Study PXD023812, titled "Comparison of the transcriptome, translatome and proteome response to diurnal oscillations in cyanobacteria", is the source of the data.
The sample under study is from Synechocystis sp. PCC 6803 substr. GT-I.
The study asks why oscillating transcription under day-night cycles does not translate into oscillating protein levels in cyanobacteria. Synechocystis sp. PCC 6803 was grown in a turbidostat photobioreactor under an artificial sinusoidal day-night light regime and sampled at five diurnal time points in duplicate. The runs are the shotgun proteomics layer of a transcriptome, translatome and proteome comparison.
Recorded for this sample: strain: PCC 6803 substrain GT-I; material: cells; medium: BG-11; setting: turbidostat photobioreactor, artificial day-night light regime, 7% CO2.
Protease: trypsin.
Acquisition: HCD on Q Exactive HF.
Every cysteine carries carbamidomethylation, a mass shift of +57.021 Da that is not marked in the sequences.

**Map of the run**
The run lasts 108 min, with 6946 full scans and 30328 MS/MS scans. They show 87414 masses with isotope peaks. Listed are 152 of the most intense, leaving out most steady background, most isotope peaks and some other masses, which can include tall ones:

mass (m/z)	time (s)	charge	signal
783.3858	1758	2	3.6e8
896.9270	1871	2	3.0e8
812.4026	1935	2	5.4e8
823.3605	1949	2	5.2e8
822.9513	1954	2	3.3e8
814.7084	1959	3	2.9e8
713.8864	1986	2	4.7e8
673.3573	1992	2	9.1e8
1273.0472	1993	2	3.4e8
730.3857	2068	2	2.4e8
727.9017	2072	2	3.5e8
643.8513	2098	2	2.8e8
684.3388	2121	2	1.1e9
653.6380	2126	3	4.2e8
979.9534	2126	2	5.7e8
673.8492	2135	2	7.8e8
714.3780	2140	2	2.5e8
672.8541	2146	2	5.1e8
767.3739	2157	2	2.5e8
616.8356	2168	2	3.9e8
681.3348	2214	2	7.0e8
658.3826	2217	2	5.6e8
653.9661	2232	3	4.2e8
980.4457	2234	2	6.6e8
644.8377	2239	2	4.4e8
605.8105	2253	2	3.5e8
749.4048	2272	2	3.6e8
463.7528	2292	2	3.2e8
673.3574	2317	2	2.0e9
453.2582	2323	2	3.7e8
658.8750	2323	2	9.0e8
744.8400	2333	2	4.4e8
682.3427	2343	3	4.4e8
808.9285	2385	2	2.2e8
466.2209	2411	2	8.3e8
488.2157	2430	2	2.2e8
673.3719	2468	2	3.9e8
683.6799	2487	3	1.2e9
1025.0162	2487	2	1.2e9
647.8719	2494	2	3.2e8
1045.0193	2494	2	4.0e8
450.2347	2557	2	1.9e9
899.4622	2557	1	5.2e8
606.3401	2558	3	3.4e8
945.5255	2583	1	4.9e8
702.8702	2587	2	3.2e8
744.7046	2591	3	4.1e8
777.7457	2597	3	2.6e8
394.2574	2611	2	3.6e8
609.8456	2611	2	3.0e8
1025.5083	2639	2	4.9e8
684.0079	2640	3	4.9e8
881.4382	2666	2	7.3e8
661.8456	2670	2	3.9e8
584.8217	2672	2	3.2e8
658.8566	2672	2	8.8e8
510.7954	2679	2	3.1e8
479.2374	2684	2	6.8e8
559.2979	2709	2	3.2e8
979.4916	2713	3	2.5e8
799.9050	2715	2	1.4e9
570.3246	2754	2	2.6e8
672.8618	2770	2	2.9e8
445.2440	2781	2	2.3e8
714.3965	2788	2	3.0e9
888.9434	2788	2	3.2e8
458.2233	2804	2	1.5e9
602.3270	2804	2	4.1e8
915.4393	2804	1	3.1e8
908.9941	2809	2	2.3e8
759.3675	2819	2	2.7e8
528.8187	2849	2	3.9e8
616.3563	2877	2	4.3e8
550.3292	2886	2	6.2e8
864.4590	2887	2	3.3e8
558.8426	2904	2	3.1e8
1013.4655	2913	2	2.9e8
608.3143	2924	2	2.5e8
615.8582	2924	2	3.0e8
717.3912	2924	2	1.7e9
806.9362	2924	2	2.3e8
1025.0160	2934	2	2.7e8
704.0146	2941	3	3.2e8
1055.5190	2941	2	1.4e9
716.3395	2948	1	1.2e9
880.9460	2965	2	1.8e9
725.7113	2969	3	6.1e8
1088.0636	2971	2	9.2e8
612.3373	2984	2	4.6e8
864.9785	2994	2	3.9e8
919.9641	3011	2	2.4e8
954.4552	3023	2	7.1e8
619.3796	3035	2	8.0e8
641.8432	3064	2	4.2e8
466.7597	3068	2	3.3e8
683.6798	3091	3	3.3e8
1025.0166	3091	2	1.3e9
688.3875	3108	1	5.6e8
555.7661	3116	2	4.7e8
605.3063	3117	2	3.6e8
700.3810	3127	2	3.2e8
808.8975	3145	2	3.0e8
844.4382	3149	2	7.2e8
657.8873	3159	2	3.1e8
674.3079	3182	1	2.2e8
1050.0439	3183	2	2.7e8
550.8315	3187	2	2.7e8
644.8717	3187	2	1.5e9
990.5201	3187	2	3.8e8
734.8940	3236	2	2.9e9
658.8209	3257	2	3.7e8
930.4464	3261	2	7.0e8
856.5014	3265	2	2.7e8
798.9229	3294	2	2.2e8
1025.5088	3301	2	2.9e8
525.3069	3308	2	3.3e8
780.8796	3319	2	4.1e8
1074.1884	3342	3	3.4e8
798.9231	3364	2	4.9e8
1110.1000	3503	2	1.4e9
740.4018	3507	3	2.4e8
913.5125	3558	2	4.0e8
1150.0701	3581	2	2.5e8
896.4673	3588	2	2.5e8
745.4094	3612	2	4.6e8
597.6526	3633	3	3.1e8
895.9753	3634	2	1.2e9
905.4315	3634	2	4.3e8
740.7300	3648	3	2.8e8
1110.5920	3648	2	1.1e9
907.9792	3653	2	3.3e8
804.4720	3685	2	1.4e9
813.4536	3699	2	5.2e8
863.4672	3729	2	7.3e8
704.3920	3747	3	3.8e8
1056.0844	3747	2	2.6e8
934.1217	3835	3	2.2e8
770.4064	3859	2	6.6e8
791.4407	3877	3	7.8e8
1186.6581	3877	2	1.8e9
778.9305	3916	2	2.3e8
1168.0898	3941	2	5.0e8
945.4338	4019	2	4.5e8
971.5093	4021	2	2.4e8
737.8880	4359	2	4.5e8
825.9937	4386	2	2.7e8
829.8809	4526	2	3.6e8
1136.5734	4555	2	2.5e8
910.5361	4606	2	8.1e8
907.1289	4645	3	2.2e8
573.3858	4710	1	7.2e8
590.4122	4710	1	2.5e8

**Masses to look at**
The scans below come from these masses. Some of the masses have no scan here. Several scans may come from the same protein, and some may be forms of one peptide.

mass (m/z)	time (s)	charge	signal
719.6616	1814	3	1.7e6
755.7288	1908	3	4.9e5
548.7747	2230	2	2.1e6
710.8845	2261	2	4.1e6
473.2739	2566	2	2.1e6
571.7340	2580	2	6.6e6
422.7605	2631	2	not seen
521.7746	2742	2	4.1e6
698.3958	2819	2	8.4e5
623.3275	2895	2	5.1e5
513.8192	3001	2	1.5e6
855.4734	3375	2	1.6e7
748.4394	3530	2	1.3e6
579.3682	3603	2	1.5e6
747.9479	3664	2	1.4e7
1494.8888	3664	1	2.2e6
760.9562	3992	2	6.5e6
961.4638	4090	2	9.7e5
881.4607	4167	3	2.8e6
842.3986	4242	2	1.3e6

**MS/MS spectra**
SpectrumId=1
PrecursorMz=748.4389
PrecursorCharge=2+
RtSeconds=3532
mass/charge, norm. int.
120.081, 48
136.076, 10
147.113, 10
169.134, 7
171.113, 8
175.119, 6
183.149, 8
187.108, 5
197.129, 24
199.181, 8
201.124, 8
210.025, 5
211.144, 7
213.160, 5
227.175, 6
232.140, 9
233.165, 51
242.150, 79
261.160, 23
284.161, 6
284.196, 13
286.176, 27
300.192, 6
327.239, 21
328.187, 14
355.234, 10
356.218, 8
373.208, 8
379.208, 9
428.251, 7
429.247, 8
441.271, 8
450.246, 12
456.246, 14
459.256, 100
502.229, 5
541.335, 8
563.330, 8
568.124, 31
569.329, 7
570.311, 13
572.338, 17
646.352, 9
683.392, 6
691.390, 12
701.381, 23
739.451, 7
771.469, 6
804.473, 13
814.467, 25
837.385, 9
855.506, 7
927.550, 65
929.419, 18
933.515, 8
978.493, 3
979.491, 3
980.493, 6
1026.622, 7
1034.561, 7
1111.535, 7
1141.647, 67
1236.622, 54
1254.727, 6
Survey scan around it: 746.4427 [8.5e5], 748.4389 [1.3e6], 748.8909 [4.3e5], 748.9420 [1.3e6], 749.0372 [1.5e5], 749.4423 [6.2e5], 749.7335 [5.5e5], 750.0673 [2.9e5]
Putative IDs:
1) AGLIN(deam)VLIEIPAGSK - 99%
Source protein: Inorganic pyrophosphatase (ppa, P80507)
Labelled peaks: 147.113 [y1], 459.256 [y5], 572.338 [y6], 701.381 [y7], 814.467 [y8], 927.550 [y9], 1026.622 [y10], 1141.647 [y11], 1254.727 [y12], 242.150 [b3], 355.234 [b4], 569.329 [b6], 327.239 [a4], 541.335 [a6], 284.196 [internal-GLI], 328.187 [internal-IN(deam)V], 356.218 [internal-LIE], 441.271 [internal-LIN(deam)V]

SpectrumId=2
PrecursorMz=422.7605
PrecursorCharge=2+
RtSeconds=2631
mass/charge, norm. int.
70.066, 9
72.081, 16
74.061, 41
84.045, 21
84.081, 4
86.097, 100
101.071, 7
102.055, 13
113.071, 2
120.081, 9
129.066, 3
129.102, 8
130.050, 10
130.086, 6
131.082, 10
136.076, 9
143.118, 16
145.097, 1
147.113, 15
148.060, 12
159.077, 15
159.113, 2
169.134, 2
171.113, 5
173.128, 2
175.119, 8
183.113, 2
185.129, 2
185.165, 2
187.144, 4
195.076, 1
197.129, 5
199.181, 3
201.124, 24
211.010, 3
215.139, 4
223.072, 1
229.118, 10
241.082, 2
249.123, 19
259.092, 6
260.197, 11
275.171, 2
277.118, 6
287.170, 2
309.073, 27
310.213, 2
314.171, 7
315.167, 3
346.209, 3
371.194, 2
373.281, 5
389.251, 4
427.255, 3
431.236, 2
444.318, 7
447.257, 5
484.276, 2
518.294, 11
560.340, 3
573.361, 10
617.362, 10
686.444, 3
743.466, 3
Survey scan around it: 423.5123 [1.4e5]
Putative IDs:
1) TGLEALLK - 99%
Source protein: Probable guanosine-3',5'-bis(diphosphate) 3'-pyrophosphohydrolase (spoT, P74007)
Labelled peaks: 147.113 [y1], 260.197 [y2], 373.281 [y3], 444.318 [y4], 573.361 [y5], 686.444 [y6], 743.466 [y7], 159.077 [b2], 129.102 [y1-H2O], 130.086 [y1-NH3], 74.061 [a1], 131.082 [a2], 314.171 [internal-LEA], 371.194 [internal-GLEA], 427.255 [internal-LEAL], 84.045 [imm E-H2O], 84.081 [imm K-NH3], 86.097 [imm L/I], 102.055 [imm E]

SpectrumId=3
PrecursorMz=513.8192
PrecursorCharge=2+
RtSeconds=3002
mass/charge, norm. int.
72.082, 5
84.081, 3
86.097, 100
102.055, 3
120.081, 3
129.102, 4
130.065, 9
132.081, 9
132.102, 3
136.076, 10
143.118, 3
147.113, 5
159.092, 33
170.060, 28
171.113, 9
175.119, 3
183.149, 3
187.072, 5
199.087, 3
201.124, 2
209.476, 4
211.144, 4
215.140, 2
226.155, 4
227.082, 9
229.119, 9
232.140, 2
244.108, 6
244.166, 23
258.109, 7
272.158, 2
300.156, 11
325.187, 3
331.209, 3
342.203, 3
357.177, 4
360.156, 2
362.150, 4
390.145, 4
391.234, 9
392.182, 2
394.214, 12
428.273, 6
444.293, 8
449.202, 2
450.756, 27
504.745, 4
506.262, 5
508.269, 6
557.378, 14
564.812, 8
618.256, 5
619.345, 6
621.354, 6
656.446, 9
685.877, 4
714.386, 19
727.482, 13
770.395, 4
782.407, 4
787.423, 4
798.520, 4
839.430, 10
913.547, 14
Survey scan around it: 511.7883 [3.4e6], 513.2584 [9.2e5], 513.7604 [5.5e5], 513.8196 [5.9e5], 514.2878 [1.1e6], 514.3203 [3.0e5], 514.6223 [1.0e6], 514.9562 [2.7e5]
Putative IDs:
1) IN(deam)AAVLLVGR - 99%
Source protein: Uncharacterized protein slr0039 (slr0039, Q55458)
Labelled peaks: 175.119 [y1], 232.140 [y2], 331.209 [y3], 444.293 [y4], 557.378 [y5], 656.446 [y6], 727.482 [y7], 798.520 [y8], 913.547 [y9], 229.119 [b2], 300.156 [b3], 201.124 [a2], 272.158 [a3], 258.109 [internal-N(deam)AA], 357.177 [internal-N(deam)AAV], 72.082 [imm V], 86.097 [imm L/I]

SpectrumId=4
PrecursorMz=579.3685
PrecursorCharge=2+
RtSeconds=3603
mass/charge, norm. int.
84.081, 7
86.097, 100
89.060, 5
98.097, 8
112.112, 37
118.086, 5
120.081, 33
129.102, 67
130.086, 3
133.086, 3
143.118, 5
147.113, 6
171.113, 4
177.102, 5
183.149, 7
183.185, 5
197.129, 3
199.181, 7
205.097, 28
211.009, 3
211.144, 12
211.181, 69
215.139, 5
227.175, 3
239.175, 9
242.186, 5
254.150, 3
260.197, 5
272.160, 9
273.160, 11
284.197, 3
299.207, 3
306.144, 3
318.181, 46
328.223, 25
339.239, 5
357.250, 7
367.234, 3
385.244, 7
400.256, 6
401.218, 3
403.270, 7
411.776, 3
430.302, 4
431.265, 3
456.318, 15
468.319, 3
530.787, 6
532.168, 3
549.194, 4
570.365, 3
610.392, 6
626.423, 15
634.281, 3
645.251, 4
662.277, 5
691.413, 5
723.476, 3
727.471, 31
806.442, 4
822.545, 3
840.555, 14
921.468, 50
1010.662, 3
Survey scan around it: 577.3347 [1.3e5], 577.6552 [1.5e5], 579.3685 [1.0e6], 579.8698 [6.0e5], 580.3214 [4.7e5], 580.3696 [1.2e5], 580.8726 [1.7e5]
Putative IDs:
1) FGLLTGIKPLV - 99%
Source protein: Delta(24)-sterol C-methyltransferase (erg6, Q55809)
Labelled peaks: 118.086 [y1], 328.223 [y3], 456.318 [y4], 626.423 [y6], 727.471 [y7], 840.555 [y8], 1010.662 [y10], 205.097 [b2], 318.181 [b3], 431.265 [b4], 822.545 [y8-H2O], 411.776 [y8-H2O²⁺], 468.319 [y9-H2O²⁺], 177.102 [a2], 403.270 [a4], 570.365 [prec-H2O²⁺], 143.118 [internal-GL-CO], 171.113 [internal-GL], 183.149 [internal-PL-CO], 197.129 [internal-LT-H2O], 199.181 [internal-LL-CO], 211.144 [internal-PL], 215.139 [internal-LT], 227.175 [internal-LL], 242.186 [internal-IK], 254.150 [internal-LTG-H2O], 272.160 [internal-LTG], 284.197 [internal-GLL], 299.207 [internal-GIK], 339.239 [internal-IKP], 385.244 [internal-GLLT], 400.256 [internal-TGIK], 84.081 [imm K-NH3], 86.097 [imm L/I], 120.081 [imm F]

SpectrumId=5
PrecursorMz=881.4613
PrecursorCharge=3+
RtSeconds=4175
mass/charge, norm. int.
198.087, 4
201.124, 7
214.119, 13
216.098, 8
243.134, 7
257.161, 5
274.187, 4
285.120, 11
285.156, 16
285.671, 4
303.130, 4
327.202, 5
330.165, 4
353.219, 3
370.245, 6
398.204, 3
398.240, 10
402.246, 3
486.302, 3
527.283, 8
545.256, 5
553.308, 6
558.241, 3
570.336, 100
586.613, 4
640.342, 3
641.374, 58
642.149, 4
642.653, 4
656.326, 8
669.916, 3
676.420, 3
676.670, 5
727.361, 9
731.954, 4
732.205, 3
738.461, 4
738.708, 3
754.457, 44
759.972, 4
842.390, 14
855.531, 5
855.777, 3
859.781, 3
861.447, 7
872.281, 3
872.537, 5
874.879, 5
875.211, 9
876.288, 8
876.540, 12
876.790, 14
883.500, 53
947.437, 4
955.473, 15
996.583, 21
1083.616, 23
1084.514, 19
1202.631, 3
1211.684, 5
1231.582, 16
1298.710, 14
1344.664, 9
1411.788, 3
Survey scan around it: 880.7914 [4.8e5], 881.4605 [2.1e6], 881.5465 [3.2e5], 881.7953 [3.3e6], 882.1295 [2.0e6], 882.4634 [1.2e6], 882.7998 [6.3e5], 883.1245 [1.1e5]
Putative IDs:
1) AAAALEEADIEFISQSLELAPAQVR - 99%
Source protein: Uncharacterized protein slr0039 (slr0039, Q55458)
Labelled peaks: 274.187 [y2], 402.246 [y3], 570.336 [y5], 285.671 [y5²⁺], 641.374 [y6], 754.457 [y7], 883.500 [y8], 996.583 [y9], 1083.616 [y10], 1211.684 [y11], 1298.710 [y12], 1411.788 [y13], 214.119 [b3], 285.156 [b4], 398.240 [b5], 527.283 [b6], 656.326 [b7], 727.361 [b8], 842.390 [b9], 955.473 [b10], 1084.514 [b11], 1231.582 [b12], 1344.664 [b13], 257.161 [y2-NH3], 553.308 [y5-NH3], 370.245 [a5], 198.087 [internal-SQ-H2O], 201.124 [internal-IS], 216.098 [internal-SQ], 243.134 [internal-LE], 285.120 [internal-SQS-H2O], 303.130 [internal-SQS], 327.202 [internal-AAAL], 330.165 [internal-SLE], 353.219 [internal-LAPA]

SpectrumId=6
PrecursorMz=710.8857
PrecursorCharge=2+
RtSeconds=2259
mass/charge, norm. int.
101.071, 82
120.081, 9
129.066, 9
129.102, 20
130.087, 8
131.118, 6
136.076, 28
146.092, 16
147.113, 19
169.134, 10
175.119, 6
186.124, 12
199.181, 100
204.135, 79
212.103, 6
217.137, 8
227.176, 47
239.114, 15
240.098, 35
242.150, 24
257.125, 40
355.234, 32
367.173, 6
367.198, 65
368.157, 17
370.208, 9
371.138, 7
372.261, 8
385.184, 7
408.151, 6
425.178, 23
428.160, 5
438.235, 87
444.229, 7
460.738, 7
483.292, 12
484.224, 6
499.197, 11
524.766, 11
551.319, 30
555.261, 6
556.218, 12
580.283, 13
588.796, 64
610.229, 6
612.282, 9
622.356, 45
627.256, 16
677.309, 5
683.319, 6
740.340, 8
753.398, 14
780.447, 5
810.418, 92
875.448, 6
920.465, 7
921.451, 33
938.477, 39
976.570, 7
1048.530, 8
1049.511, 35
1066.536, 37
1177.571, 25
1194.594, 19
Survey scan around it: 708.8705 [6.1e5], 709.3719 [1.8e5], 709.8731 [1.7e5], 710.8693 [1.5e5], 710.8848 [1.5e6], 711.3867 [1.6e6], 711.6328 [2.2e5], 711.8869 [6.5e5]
Putative IDs:
1) LLQQQGMAIAYGK - 99%
Source protein: Uncharacterized protein slr0039 (slr0039, Q55458)
Labelled peaks: 147.113 [y1], 204.135 [y2], 367.198 [y3], 438.235 [y4], 551.319 [y5], 622.356 [y6], 753.398 [y7], 810.418 [y8], 938.477 [y9], 1066.536 [y10], 1194.594 [y11], 227.176 [b2], 355.234 [b3], 483.292 [b4], 129.102 [y1-H2O], 130.087 [y1-NH3], 186.124 [y2-H2O], 921.451 [y9-NH3], 1049.511 [y10-NH3], 1177.571 [y11-NH3], 199.181 [a2], 242.150 [internal-LQ], 257.125 [internal-QQ], 370.208 [internal-LQQ], 385.184 [internal-QQQ], 101.071 [imm Q], 136.076 [imm Y]

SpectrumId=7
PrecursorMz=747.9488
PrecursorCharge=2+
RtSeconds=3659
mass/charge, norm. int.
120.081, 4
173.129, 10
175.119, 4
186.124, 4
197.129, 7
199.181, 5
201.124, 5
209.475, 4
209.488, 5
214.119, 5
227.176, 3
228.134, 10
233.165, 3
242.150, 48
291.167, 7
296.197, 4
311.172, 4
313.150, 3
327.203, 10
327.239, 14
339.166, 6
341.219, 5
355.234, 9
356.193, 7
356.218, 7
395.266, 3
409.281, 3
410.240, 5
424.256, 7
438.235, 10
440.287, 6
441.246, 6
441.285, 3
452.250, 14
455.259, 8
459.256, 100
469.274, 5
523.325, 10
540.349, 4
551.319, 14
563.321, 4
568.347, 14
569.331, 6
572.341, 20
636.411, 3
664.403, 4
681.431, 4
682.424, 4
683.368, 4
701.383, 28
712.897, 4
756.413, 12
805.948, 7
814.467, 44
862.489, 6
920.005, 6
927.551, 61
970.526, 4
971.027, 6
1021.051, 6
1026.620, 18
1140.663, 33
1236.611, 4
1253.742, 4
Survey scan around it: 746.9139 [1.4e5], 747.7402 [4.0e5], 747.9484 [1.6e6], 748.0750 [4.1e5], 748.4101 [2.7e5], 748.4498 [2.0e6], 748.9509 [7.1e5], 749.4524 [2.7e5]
Compared with scan 1, the neutral mass is about 0.98 Da lighter. Shared peaks include that scan's b3, b4, y5, y6, y7, y8, y9 and y10. Shifted by that mass: that scan's b6 to 568.347, y11 to 1140.663, y12 to 1253.742.
Putative IDs:
1) AGLINVLIEIPAGSK - 99%
Source protein: Inorganic pyrophosphatase (ppa, P80507)
Labelled peaks: 291.167 [y3], 459.256 [y5], 572.341 [y6], 701.383 [y7], 814.467 [y8], 927.551 [y9], 1026.620 [y10], 1140.663 [y11], 1253.742 [y12], 242.150 [b3], 355.234 [b4], 469.274 [b5], 568.347 [b6], 681.431 [b7], 441.246 [y5-H2O], 683.368 [y7-H2O], 452.250 [b5-NH3], 551.319 [b6-NH3], 664.403 [b7-NH3], 327.239 [a4], 441.285 [a5], 540.349 [a6], 186.124 [internal-NV-CO], 199.181 [internal-LI-CO], 214.119 [internal-NV], 227.176 [internal-LI], 228.134 [internal-IN], 313.150 [internal-PAGS], 327.203 [internal-INV], 341.219 [internal-LIN], 356.218 [internal-LIE], 440.287 [internal-LINV]

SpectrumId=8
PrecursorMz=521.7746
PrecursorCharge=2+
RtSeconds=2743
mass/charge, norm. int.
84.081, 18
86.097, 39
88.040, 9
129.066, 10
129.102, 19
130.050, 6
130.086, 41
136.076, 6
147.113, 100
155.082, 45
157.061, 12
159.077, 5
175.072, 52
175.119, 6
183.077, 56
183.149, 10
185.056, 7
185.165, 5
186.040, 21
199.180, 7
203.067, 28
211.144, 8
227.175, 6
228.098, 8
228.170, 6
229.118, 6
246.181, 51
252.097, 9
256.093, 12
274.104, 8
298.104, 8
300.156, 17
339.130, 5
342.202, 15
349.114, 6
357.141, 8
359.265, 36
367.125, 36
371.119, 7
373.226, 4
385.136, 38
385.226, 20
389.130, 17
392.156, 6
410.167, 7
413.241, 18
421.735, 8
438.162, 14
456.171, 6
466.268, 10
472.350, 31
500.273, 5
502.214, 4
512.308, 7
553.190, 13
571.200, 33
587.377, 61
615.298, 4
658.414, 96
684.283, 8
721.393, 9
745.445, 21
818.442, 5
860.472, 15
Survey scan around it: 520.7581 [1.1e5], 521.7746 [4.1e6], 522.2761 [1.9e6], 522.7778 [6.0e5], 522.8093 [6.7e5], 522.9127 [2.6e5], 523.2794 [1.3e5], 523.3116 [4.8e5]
Putative IDs: no reliable match

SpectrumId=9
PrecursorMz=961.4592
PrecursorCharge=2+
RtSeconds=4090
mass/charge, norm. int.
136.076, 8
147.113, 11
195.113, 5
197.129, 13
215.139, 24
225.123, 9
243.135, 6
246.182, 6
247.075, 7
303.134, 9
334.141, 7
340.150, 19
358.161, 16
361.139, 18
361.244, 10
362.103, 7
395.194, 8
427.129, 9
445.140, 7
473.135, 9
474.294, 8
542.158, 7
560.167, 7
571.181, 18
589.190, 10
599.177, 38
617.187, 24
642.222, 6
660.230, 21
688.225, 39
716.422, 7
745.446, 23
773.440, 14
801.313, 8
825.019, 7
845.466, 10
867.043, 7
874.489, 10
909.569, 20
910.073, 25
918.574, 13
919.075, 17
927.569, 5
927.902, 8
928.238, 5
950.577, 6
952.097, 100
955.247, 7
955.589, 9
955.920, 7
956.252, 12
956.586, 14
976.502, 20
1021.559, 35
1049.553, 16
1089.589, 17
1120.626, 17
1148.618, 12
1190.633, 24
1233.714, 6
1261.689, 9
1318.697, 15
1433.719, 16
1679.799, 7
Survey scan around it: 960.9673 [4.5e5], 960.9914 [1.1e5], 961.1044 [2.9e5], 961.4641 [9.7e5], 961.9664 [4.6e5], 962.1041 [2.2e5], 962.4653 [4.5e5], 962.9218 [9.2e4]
Putative IDs:
1) EIDMN(deam)GATLMELEDIVK - 99%
Source protein: Uncharacterized protein (sll7043, Q6ZEF5)
Labelled peaks: 147.113 [y1], 246.182 [y2], 474.294 [y4], 716.422 [y6], 845.466 [y7], 976.502 [y8], 1089.589 [y9], 1190.633 [y10], 1261.689 [y11], 1318.697 [y12], 1433.719 [y13], 1679.799 [y15], 243.135 [b2], 358.161 [b3], 225.123 [b2-H2O], 340.150 [b3-H2O], 215.139 [a2], 362.103 [internal-DMN(deam)]

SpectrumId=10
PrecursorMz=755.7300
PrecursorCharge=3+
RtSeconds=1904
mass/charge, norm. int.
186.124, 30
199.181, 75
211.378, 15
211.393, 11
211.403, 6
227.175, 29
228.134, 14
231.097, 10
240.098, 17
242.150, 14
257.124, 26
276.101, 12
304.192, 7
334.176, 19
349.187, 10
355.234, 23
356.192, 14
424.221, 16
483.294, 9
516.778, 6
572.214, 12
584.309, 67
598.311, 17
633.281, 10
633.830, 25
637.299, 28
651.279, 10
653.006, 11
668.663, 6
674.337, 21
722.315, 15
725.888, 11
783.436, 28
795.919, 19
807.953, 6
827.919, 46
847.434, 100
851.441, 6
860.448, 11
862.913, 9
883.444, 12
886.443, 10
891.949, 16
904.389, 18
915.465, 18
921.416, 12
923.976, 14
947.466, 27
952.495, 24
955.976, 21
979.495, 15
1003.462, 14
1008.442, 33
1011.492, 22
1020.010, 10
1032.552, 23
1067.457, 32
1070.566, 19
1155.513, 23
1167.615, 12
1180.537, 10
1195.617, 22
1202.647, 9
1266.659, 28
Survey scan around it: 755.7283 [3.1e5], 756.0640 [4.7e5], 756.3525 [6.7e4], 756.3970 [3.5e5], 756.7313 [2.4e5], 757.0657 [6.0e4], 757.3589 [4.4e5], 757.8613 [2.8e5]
Against scan 6, this peptide measures about 844.41 Da heavier. Recurring here: scan 6's b2, b3 and b4.
Putative IDs:
1) LLQQQGM(ox)AIAYGKPIGTAM(ox)NK - 99%
Source protein: Uncharacterized protein slr0039 (slr0039, Q55458)
Labelled peaks: 637.299 [y6], 847.434 [y8], 424.221 [y8²⁺], 1032.552 [y10], 516.778 [y10²⁺], 1195.617 [y11], 598.311 [y11²⁺], 1266.659 [y12], 633.830 [y12²⁺], 725.888 [y14²⁺], 827.919 [y16²⁺], 891.949 [y17²⁺], 955.976 [y18²⁺], 1020.010 [y19²⁺], 227.175 [b2], 355.234 [b3], 483.294 [b4], 886.443 [b8], 1070.566 [b10], 783.436 [y8-CH4SO], 1202.647 [y12-CH4SO], 795.919 [y16-CH4SO²⁺], 923.976 [y18-CH4SO²⁺], 947.466 [y18-NH3²⁺], 1011.492 [y19-NH3²⁺], 199.181 [a2], 186.124 [internal-GK], 242.150 [internal-LQ], 257.124 [internal-QQ], 276.101 [internal-GM(ox)A], 349.187 [internal-YGK]
Likely co-fragmented peptide: LNQFSAQASEEMR, 2+, precursor 755.85. Ions: 228.134 [b2], 356.192 [b3], 651.279 [y5], 722.315 [y6], 1008.442 [y9], 1155.513 [y10]

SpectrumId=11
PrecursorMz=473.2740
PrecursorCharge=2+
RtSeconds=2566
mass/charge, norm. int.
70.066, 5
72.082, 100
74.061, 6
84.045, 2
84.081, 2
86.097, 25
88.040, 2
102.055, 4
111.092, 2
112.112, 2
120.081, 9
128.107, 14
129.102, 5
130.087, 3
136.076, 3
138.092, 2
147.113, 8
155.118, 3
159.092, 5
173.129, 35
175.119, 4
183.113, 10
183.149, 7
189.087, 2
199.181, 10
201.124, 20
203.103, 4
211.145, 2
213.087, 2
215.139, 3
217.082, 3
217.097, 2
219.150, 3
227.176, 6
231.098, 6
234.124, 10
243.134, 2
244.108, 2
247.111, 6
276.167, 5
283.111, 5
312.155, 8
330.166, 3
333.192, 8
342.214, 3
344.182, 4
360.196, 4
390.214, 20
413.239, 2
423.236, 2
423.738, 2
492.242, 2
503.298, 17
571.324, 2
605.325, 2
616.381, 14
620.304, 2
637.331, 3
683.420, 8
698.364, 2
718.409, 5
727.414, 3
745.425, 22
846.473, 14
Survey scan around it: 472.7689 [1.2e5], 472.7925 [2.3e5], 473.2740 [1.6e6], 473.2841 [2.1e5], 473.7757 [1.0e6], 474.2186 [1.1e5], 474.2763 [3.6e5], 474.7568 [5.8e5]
Putative IDs:
1) VTEILGWK - 99%
Source protein: Inorganic pyrophosphatase (ppa, P80507)
Labelled peaks: 147.113 [y1], 333.192 [y2], 390.214 [y3], 503.298 [y4], 616.381 [y5], 745.425 [y6], 846.473 [y7], 423.738 [y7²⁺], 201.124 [b2], 330.166 [b3], 129.102 [y1-H2O], 130.087 [y1-NH3], 727.414 [y6-H2O], 183.113 [b2-H2O], 312.155 [b3-H2O], 173.129 [a2], 199.181 [internal-IL-CO], 203.103 [internal-TE-CO], 213.087 [internal-TE-H2O], 215.139 [internal-EI-CO], 227.176 [internal-IL], 231.098 [internal-TE], 243.134 [internal-EI], 244.108 [internal-GW], 344.182 [internal-TEI], 413.239 [internal-EILG], 72.082 [imm V], 74.061 [imm T], 84.045 [imm E-H2O], 84.081 [imm K-NH3], 86.097 [imm L/I], 102.055 [imm E], 159.092 [imm W]

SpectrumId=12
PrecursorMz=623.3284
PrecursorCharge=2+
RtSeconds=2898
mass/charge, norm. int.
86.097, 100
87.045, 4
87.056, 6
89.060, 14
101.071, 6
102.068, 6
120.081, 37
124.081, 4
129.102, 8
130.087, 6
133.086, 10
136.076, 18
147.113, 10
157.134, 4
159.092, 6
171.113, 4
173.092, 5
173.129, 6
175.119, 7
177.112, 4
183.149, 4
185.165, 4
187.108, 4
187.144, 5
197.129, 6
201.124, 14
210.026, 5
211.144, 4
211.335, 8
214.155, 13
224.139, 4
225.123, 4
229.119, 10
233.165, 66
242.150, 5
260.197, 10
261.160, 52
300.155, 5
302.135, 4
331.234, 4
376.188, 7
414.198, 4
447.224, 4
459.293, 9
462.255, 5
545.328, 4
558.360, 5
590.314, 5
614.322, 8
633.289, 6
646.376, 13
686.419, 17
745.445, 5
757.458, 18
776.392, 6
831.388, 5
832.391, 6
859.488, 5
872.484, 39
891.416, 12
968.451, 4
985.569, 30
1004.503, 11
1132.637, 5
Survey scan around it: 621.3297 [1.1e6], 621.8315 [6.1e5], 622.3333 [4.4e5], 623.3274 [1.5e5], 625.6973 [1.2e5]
Putative IDs:
1) QLLDWQSDLK - 99%
Source protein: Probable guanosine-3',5'-bis(diphosphate) 3'-pyrophosphohydrolase (spoT, P74007)
Labelled peaks: 147.113 [y1], 260.197 [y2], 462.255 [y4], 590.314 [y5], 776.392 [y6], 891.416 [y7], 1004.503 [y8], 242.150 [b2], 129.102 [y1-H2O], 130.087 [y1-NH3], 224.139 [b2-H2O], 225.123 [b2-NH3], 968.451 [b8-H2O], 101.071 [a1], 214.155 [a2], 614.322 [prec-H2O²⁺], 86.097 [imm L/I], 159.092 [imm W]

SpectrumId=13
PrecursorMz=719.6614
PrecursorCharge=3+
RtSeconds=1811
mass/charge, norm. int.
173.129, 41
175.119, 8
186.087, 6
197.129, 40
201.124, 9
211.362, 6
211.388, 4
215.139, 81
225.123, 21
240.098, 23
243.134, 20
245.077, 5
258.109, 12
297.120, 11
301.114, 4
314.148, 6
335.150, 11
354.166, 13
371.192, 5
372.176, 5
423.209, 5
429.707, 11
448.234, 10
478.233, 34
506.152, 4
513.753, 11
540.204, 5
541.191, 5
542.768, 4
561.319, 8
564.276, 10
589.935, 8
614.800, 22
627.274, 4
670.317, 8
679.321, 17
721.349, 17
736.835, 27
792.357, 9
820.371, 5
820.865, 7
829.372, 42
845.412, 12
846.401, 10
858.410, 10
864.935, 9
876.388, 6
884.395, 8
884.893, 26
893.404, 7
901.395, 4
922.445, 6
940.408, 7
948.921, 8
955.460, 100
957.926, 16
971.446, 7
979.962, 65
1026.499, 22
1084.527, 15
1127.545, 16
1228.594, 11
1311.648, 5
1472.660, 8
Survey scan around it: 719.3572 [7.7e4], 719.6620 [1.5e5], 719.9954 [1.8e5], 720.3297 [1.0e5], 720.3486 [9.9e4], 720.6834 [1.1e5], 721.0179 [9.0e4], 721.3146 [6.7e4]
Putative IDs:
1) EIEQGQDETTAPHCLICR - 99%
Source protein: Probable guanosine-3',5'-bis(diphosphate) 3'-pyrophosphohydrolase (spoT, P74007)
Labelled peaks: 175.119 [y1], 335.150 [y2], 448.234 [y3], 561.319 [y4], 721.349 [y5], 858.410 [y6], 429.707 [y6²⁺], 955.460 [y7], 478.233 [y7²⁺], 1026.499 [y8], 513.753 [y8²⁺], 1127.545 [y9], 564.276 [y9²⁺], 1228.594 [y10], 614.800 [y10²⁺], 679.321 [y11²⁺], 1472.660 [y12], 736.835 [y12²⁺], 829.372 [y14²⁺], 893.404 [y15²⁺], 957.926 [y16²⁺], 243.134 [b2], 372.176 [b3], 670.317 [y11-H2O²⁺], 792.357 [y13-NH3²⁺], 820.371 [y14-H2O²⁺], 820.865 [y14-NH3²⁺], 884.395 [y15-H2O²⁺], 884.893 [y15-NH3²⁺], 948.921 [y16-H2O²⁺], 225.123 [b2-H2O], 354.166 [b3-H2O], 215.139 [a2], 186.087 [internal-QG], 240.098 [internal-EQ-H2O], 245.077 [internal-DE], 258.109 [internal-EQ], 301.114 [internal-GQD], 314.148 [internal-QGQ], 371.192 [internal-IEQ]

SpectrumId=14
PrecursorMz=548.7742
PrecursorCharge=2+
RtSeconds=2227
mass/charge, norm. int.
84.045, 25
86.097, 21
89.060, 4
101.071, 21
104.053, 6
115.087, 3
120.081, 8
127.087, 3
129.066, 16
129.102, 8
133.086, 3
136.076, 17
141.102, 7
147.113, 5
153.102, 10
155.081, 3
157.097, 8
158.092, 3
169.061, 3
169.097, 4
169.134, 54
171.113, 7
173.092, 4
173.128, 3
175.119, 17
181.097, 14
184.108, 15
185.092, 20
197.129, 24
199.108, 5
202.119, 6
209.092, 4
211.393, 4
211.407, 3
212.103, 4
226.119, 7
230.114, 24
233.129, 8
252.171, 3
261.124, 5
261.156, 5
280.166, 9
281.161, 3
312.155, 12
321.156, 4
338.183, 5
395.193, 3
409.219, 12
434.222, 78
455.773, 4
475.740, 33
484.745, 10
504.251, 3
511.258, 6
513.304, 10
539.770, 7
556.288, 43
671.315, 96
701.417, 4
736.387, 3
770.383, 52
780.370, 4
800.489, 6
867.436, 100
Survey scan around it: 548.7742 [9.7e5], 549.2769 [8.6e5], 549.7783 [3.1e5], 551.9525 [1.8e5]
Putative IDs:
1) GATPVDFAYR - 99%
Source protein: Probable guanosine-3',5'-bis(diphosphate) 3'-pyrophosphohydrolase (spoT, P74007)
Labelled peaks: 175.119 [y1], 338.183 [y2], 409.219 [y3], 556.288 [y4], 671.315 [y5], 770.383 [y6], 867.436 [y7], 434.222 [y7²⁺], 484.745 [y8²⁺], 129.066 [b2], 230.114 [b3], 158.092 [y1-NH3], 321.156 [y2-NH3], 475.740 [y8-H2O²⁺], 511.258 [y9-H2O²⁺], 212.103 [b3-H2O], 101.071 [a2], 202.119 [a3], 539.770 [prec-H2O²⁺], 155.081 [internal-AT-H2O], 169.134 [internal-PV-CO], 171.113 [internal-TP-CO], 173.092 [internal-AT], 181.097 [internal-TP-H2O], 197.129 [internal-PV], 199.108 [internal-TP], 312.155 [internal-PVD], 120.081 [imm F], 136.076 [imm Y]

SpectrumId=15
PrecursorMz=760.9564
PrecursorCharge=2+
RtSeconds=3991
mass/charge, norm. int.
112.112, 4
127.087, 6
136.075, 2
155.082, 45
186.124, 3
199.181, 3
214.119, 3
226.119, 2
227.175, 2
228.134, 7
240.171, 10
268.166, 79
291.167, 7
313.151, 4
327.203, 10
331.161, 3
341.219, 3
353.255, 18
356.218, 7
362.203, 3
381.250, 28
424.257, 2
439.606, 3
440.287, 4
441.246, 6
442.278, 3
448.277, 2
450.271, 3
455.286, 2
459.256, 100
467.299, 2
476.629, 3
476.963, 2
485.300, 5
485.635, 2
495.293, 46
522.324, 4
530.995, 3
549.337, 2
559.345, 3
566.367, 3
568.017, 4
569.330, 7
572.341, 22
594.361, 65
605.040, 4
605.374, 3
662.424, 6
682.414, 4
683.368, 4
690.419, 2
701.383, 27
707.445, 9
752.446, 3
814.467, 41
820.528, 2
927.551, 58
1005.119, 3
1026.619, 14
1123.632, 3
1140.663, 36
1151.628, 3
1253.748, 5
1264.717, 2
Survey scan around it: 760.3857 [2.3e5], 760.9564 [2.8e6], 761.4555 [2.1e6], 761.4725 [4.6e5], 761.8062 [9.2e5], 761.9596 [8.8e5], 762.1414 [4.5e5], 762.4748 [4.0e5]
Against scan 7, the neutral mass is about 26.02 Da heavier. Recurring here: scan 7's y5, y6, y7, y8, y9, y10, y11 and y12. Shifted by that mass: that scan's b3 to 268.166, b4 to 381.250, b5 to 495.293, b6 to 594.361, b7 to 707.445.
Putative IDs:
1) (+26)-AGLINVLIEIPAGSK - 90%
Source protein: Inorganic pyrophosphatase (ppa, P80507)
Labelled peaks: 291.167 [y3], 362.203 [y4], 459.256 [y5], 572.341 [y6], 701.383 [y7], 814.467 [y8], 927.551 [y9], 1026.619 [y10], 1140.663 [y11], 1253.748 [y12], 155.082 [b2], 268.166 [b3], 381.250 [b4], 495.293 [b5], 594.361 [b6], 707.445 [b7], 820.528 [b8], 441.246 [y5-H2O], 683.368 [y7-H2O], 1123.632 [y11-NH3], 690.419 [b7-NH3], 127.087 [a2], 240.171 [a3], 353.255 [a4], 467.299 [a5], 566.367 [a6], 752.446 [prec-NH3²⁺], 186.124 [internal-NV-CO], 199.181 [internal-LI-CO], 214.119 [internal-NV], 226.119 [internal-PAG], 227.175 [internal-LI], 228.134 [internal-IN], 313.151 [internal-PAGS], 327.203 [internal-INV], 341.219 [internal-LIN], 356.218 [internal-LIE], 440.287 [internal-LINV], 455.286 [internal-VLIE]

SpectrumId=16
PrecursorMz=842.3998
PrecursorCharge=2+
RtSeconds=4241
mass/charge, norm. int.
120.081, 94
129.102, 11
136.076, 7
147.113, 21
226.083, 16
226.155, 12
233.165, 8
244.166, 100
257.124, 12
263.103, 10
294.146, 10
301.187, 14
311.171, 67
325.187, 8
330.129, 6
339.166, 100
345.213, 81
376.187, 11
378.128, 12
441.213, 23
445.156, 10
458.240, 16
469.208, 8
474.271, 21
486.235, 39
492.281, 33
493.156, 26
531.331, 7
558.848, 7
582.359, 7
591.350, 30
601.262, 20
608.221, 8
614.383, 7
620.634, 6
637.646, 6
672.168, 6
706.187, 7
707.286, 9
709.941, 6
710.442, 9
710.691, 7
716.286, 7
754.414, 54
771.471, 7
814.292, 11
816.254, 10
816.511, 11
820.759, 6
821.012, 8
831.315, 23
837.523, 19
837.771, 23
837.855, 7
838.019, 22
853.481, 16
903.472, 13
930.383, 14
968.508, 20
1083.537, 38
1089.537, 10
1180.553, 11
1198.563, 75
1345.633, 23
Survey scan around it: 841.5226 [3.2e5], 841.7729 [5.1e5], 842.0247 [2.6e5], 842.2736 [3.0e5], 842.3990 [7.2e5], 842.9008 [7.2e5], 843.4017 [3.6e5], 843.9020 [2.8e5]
Putative IDs:
1) (pyro)-QNLFDDDVYVFTPK - 99%
Source protein: Probable guanosine-3',5'-bis(diphosphate) 3'-pyrophosphohydrolase (spoT, P74007)
Labelled peaks: 147.113 [y1], 244.166 [y2], 345.213 [y3], 492.281 [y4], 591.350 [y5], 754.414 [y6], 853.481 [y7], 968.508 [y8], 1083.537 [y9], 1198.563 [y10], 1345.633 [y11], 226.083 [b2], 339.166 [b3], 486.235 [b4], 601.262 [b5], 716.286 [b6], 831.315 [b7], 930.383 [b8], 129.102 [y1-H2O], 226.155 [y2-H2O], 474.271 [y4-H2O], 1180.553 [y10-H2O], 469.208 [b4-NH3], 814.292 [b7-NH3], 311.171 [a3], 458.240 [a4], 263.103 [internal-FD], 330.129 [internal-DDV], 376.187 [internal-LFD], 378.128 [internal-FDD], 445.156 [internal-DDDV], 493.156 [internal-FDDD], 120.081 [imm F], 136.076 [imm Y]

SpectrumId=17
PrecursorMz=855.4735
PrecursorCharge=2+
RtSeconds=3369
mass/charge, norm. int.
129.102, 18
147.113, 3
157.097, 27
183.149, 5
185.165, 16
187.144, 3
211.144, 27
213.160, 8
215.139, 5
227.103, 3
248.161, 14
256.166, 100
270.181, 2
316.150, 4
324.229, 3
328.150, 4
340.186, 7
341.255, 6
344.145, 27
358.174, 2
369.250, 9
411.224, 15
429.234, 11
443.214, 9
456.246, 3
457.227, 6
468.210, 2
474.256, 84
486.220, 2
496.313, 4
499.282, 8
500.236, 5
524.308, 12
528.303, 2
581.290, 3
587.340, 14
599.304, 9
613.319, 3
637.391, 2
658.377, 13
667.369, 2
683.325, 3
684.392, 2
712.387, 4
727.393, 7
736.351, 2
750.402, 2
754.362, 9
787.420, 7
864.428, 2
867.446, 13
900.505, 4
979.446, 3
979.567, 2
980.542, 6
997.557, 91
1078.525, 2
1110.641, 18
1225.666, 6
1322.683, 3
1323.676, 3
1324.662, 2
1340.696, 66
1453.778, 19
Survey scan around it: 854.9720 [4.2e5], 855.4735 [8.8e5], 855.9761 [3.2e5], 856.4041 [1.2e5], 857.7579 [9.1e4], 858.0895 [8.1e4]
Putative IDs:
1) GVVIN(deam)DIPLEALPETK isolated at M+1 - 90%
Source protein: Uncharacterized protein slr0039 (slr0039, Q55458)
Labelled peaks: 147.113 [y1], 248.161 [y2], 474.256 [y4], 587.340 [y5], 658.377 [y6], 787.420 [y7], 900.505 [y8], 997.557 [y9], 499.282 [y9²⁺], 1110.641 [y10], 1225.666 [y11], 1340.696 [y12], 1453.778 [y13], 727.393 [y13²⁺], 157.097 [b2], 256.166 [b3], 369.250 [b4], 599.304 [b6], 712.387 [b7], 456.246 [y4-H2O], 457.227 [y4-NH3], 1322.683 [y12-H2O], 1323.676 [y12-NH3], 581.290 [b6-H2O], 129.102 [a2], 341.255 [a4], 684.392 [a7], 183.149 [internal-IP-CO], 185.165 [internal-VI-CO], 211.144 [internal-IP], 213.160 [internal-VI], 227.103 [internal-PE], 324.229 [internal-IPL], 328.150 [internal-PET], 340.186 [internal-PLE], 344.145 [internal-IN(deam)D], 411.224 [internal-PLEA], 443.214 [internal-VIN(deam)D], 524.308 [internal-PLEAL]

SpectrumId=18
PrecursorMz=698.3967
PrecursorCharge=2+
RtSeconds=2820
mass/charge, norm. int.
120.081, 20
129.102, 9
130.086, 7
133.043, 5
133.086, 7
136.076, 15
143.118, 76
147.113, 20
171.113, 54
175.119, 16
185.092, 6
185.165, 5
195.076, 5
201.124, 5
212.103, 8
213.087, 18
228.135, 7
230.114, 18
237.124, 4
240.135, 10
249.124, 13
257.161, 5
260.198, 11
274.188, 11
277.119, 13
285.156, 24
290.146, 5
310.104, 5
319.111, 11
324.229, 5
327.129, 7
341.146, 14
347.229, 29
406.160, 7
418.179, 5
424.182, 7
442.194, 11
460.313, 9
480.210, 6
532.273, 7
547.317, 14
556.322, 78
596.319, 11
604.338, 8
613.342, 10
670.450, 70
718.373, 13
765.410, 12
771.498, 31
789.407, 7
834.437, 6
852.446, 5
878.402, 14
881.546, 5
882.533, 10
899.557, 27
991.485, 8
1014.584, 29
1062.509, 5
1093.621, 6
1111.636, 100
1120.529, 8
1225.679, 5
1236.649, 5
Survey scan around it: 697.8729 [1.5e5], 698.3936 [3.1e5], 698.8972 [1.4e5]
Putative IDs:
1) GLNPDQTPLLSIK - 99%
Source protein: Regulatory protein for beta-lactamase (sll1005, P73023)
Labelled peaks: 147.113 [y1], 260.198 [y2], 347.229 [y3], 460.313 [y4], 670.450 [y6], 771.498 [y7], 899.557 [y8], 1014.584 [y9], 1111.636 [y10], 556.322 [y10²⁺], 1225.679 [y11], 613.342 [y11²⁺], 171.113 [b2], 285.156 [b3], 129.102 [y1-H2O], 130.086 [y1-NH3], 881.546 [y8-H2O], 882.533 [y8-NH3], 1093.621 [y10-H2O], 547.317 [y10-H2O²⁺], 604.338 [y11-H2O²⁺], 480.210 [b5-NH3], 143.118 [a2], 257.161 [a3], 185.092 [internal-PD-CO], 201.124 [internal-LS], 212.103 [internal-NP], 213.087 [internal-PD], 228.135 [internal-LN], 230.114 [internal-QT], 324.229 [internal-PLL], 327.129 [internal-NPD], 341.146 [internal-PDQ], 442.194 [internal-PDQT]

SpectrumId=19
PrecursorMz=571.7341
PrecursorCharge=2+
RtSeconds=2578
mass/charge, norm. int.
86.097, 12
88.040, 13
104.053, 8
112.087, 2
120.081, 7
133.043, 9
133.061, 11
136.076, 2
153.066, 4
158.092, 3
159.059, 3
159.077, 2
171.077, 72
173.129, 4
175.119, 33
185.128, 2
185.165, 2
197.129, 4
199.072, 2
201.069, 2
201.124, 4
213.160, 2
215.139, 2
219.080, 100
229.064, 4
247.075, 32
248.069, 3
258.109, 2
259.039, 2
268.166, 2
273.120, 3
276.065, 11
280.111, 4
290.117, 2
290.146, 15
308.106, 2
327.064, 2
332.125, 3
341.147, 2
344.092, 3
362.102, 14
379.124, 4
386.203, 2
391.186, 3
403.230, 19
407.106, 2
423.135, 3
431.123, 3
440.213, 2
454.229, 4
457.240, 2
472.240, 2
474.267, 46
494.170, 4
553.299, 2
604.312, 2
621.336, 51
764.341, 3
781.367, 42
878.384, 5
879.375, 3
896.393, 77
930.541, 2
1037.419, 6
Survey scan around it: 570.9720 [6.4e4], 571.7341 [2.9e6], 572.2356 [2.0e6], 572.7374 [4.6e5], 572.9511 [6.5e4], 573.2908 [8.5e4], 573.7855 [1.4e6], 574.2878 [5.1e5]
Putative IDs:
1) DMN(deam)CFALDR - 99%
Source protein: Inorganic pyrophosphatase (ppa, P80507)
Labelled peaks: 175.119 [y1], 290.146 [y2], 403.230 [y3], 474.267 [y4], 621.336 [y5], 781.367 [y6], 391.186 [y6²⁺], 896.393 [y7], 247.075 [b2], 362.102 [b3], 158.092 [y1-NH3], 273.120 [y2-NH3], 386.203 [y3-NH3], 457.240 [y4-NH3], 604.312 [y5-NH3], 764.341 [y6-NH3], 878.384 [y7-H2O], 879.375 [y7-NH3], 229.064 [b2-H2O], 344.092 [b3-H2O], 88.040 [a1], 219.080 [a2], 185.128 [internal-AL], 248.069 [internal-N(deam)C-CO], 276.065 [internal-N(deam)C], 280.111 [internal-CF-CO], 308.106 [internal-CF], 407.106 [internal-MN(deam)C], 423.135 [internal-N(deam)CF], 494.170 [internal-N(deam)CFA], 86.097 [imm L/I], 104.053 [imm M], 112.087 [imm R-NH3], 120.081 [imm F], 133.043 [imm C(cam)]

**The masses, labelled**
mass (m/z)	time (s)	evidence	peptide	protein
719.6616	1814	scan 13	EIEQGQDETTAPHCLICR	spoT
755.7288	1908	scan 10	LLQQQGM(ox)AIAYGKPIGTAM(ox)NK	slr0039
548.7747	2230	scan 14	GATPVDFAYR	spoT
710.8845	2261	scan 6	LLQQQGMAIAYGK	slr0039
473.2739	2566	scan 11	VTEILGWK	ppa
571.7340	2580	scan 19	DMN(deam)CFALDR	ppa
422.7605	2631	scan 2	TGLEALLK	spoT
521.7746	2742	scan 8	unassigned	-
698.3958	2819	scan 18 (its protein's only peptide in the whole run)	GLNPDQTPLLSIK	Regulatory protein for beta-lactamase (P73023) (rests on one peptide)
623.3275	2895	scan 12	QLLDWQSDLK	spoT
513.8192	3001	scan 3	IN(deam)AAVLLVGR	slr0039
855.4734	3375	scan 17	GVVIN(deam)DIPLEALPETK isolated at M+1	slr0039
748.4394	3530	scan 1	AGLIN(deam)VLIEIPAGSK	ppa
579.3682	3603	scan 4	FGLLTGIKPLV	erg6
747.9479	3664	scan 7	AGLINVLIEIPAGSK	ppa
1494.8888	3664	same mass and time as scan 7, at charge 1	AGLINVLIEIPAGSK	ppa
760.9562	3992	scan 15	(+26)-AGLINVLIEIPAGSK	ppa
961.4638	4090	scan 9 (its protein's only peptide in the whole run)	EIDMN(deam)GATLMELEDIVK	Uncharacterized protein (Q6ZEF5) (rests on one peptide)
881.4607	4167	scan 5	AAAALEEADIEFISQSLELAPAQVR	slr0039
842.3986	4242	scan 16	(pyro)-QNLFDDDVYVFTPK	spoT

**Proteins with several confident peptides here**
- Scans 1, 7, 11, 15 and 19: 3 peptides of Inorganic pyrophosphatase (ppa, P80507). These scans cover residues 12-26, 34-42 and 145-152 of its 169 residues.
- Scans 2, 12, 13, 14 and 16: 5 peptides of Probable guanosine-3',5'-bis(diphosphate) 3'-pyrophosphohydrolase (spoT, P74007). These scans cover residues 39-56, 396-405, 416-429, 438-447 and 532-539 of its 760 residues.
- Scans 3, 5, 6, 10 and 17: 5 peptides of Uncharacterized protein slr0039 (slr0039, Q55458). These scans cover residues 29-74, 138-147 and 170-185 of its 357 residues.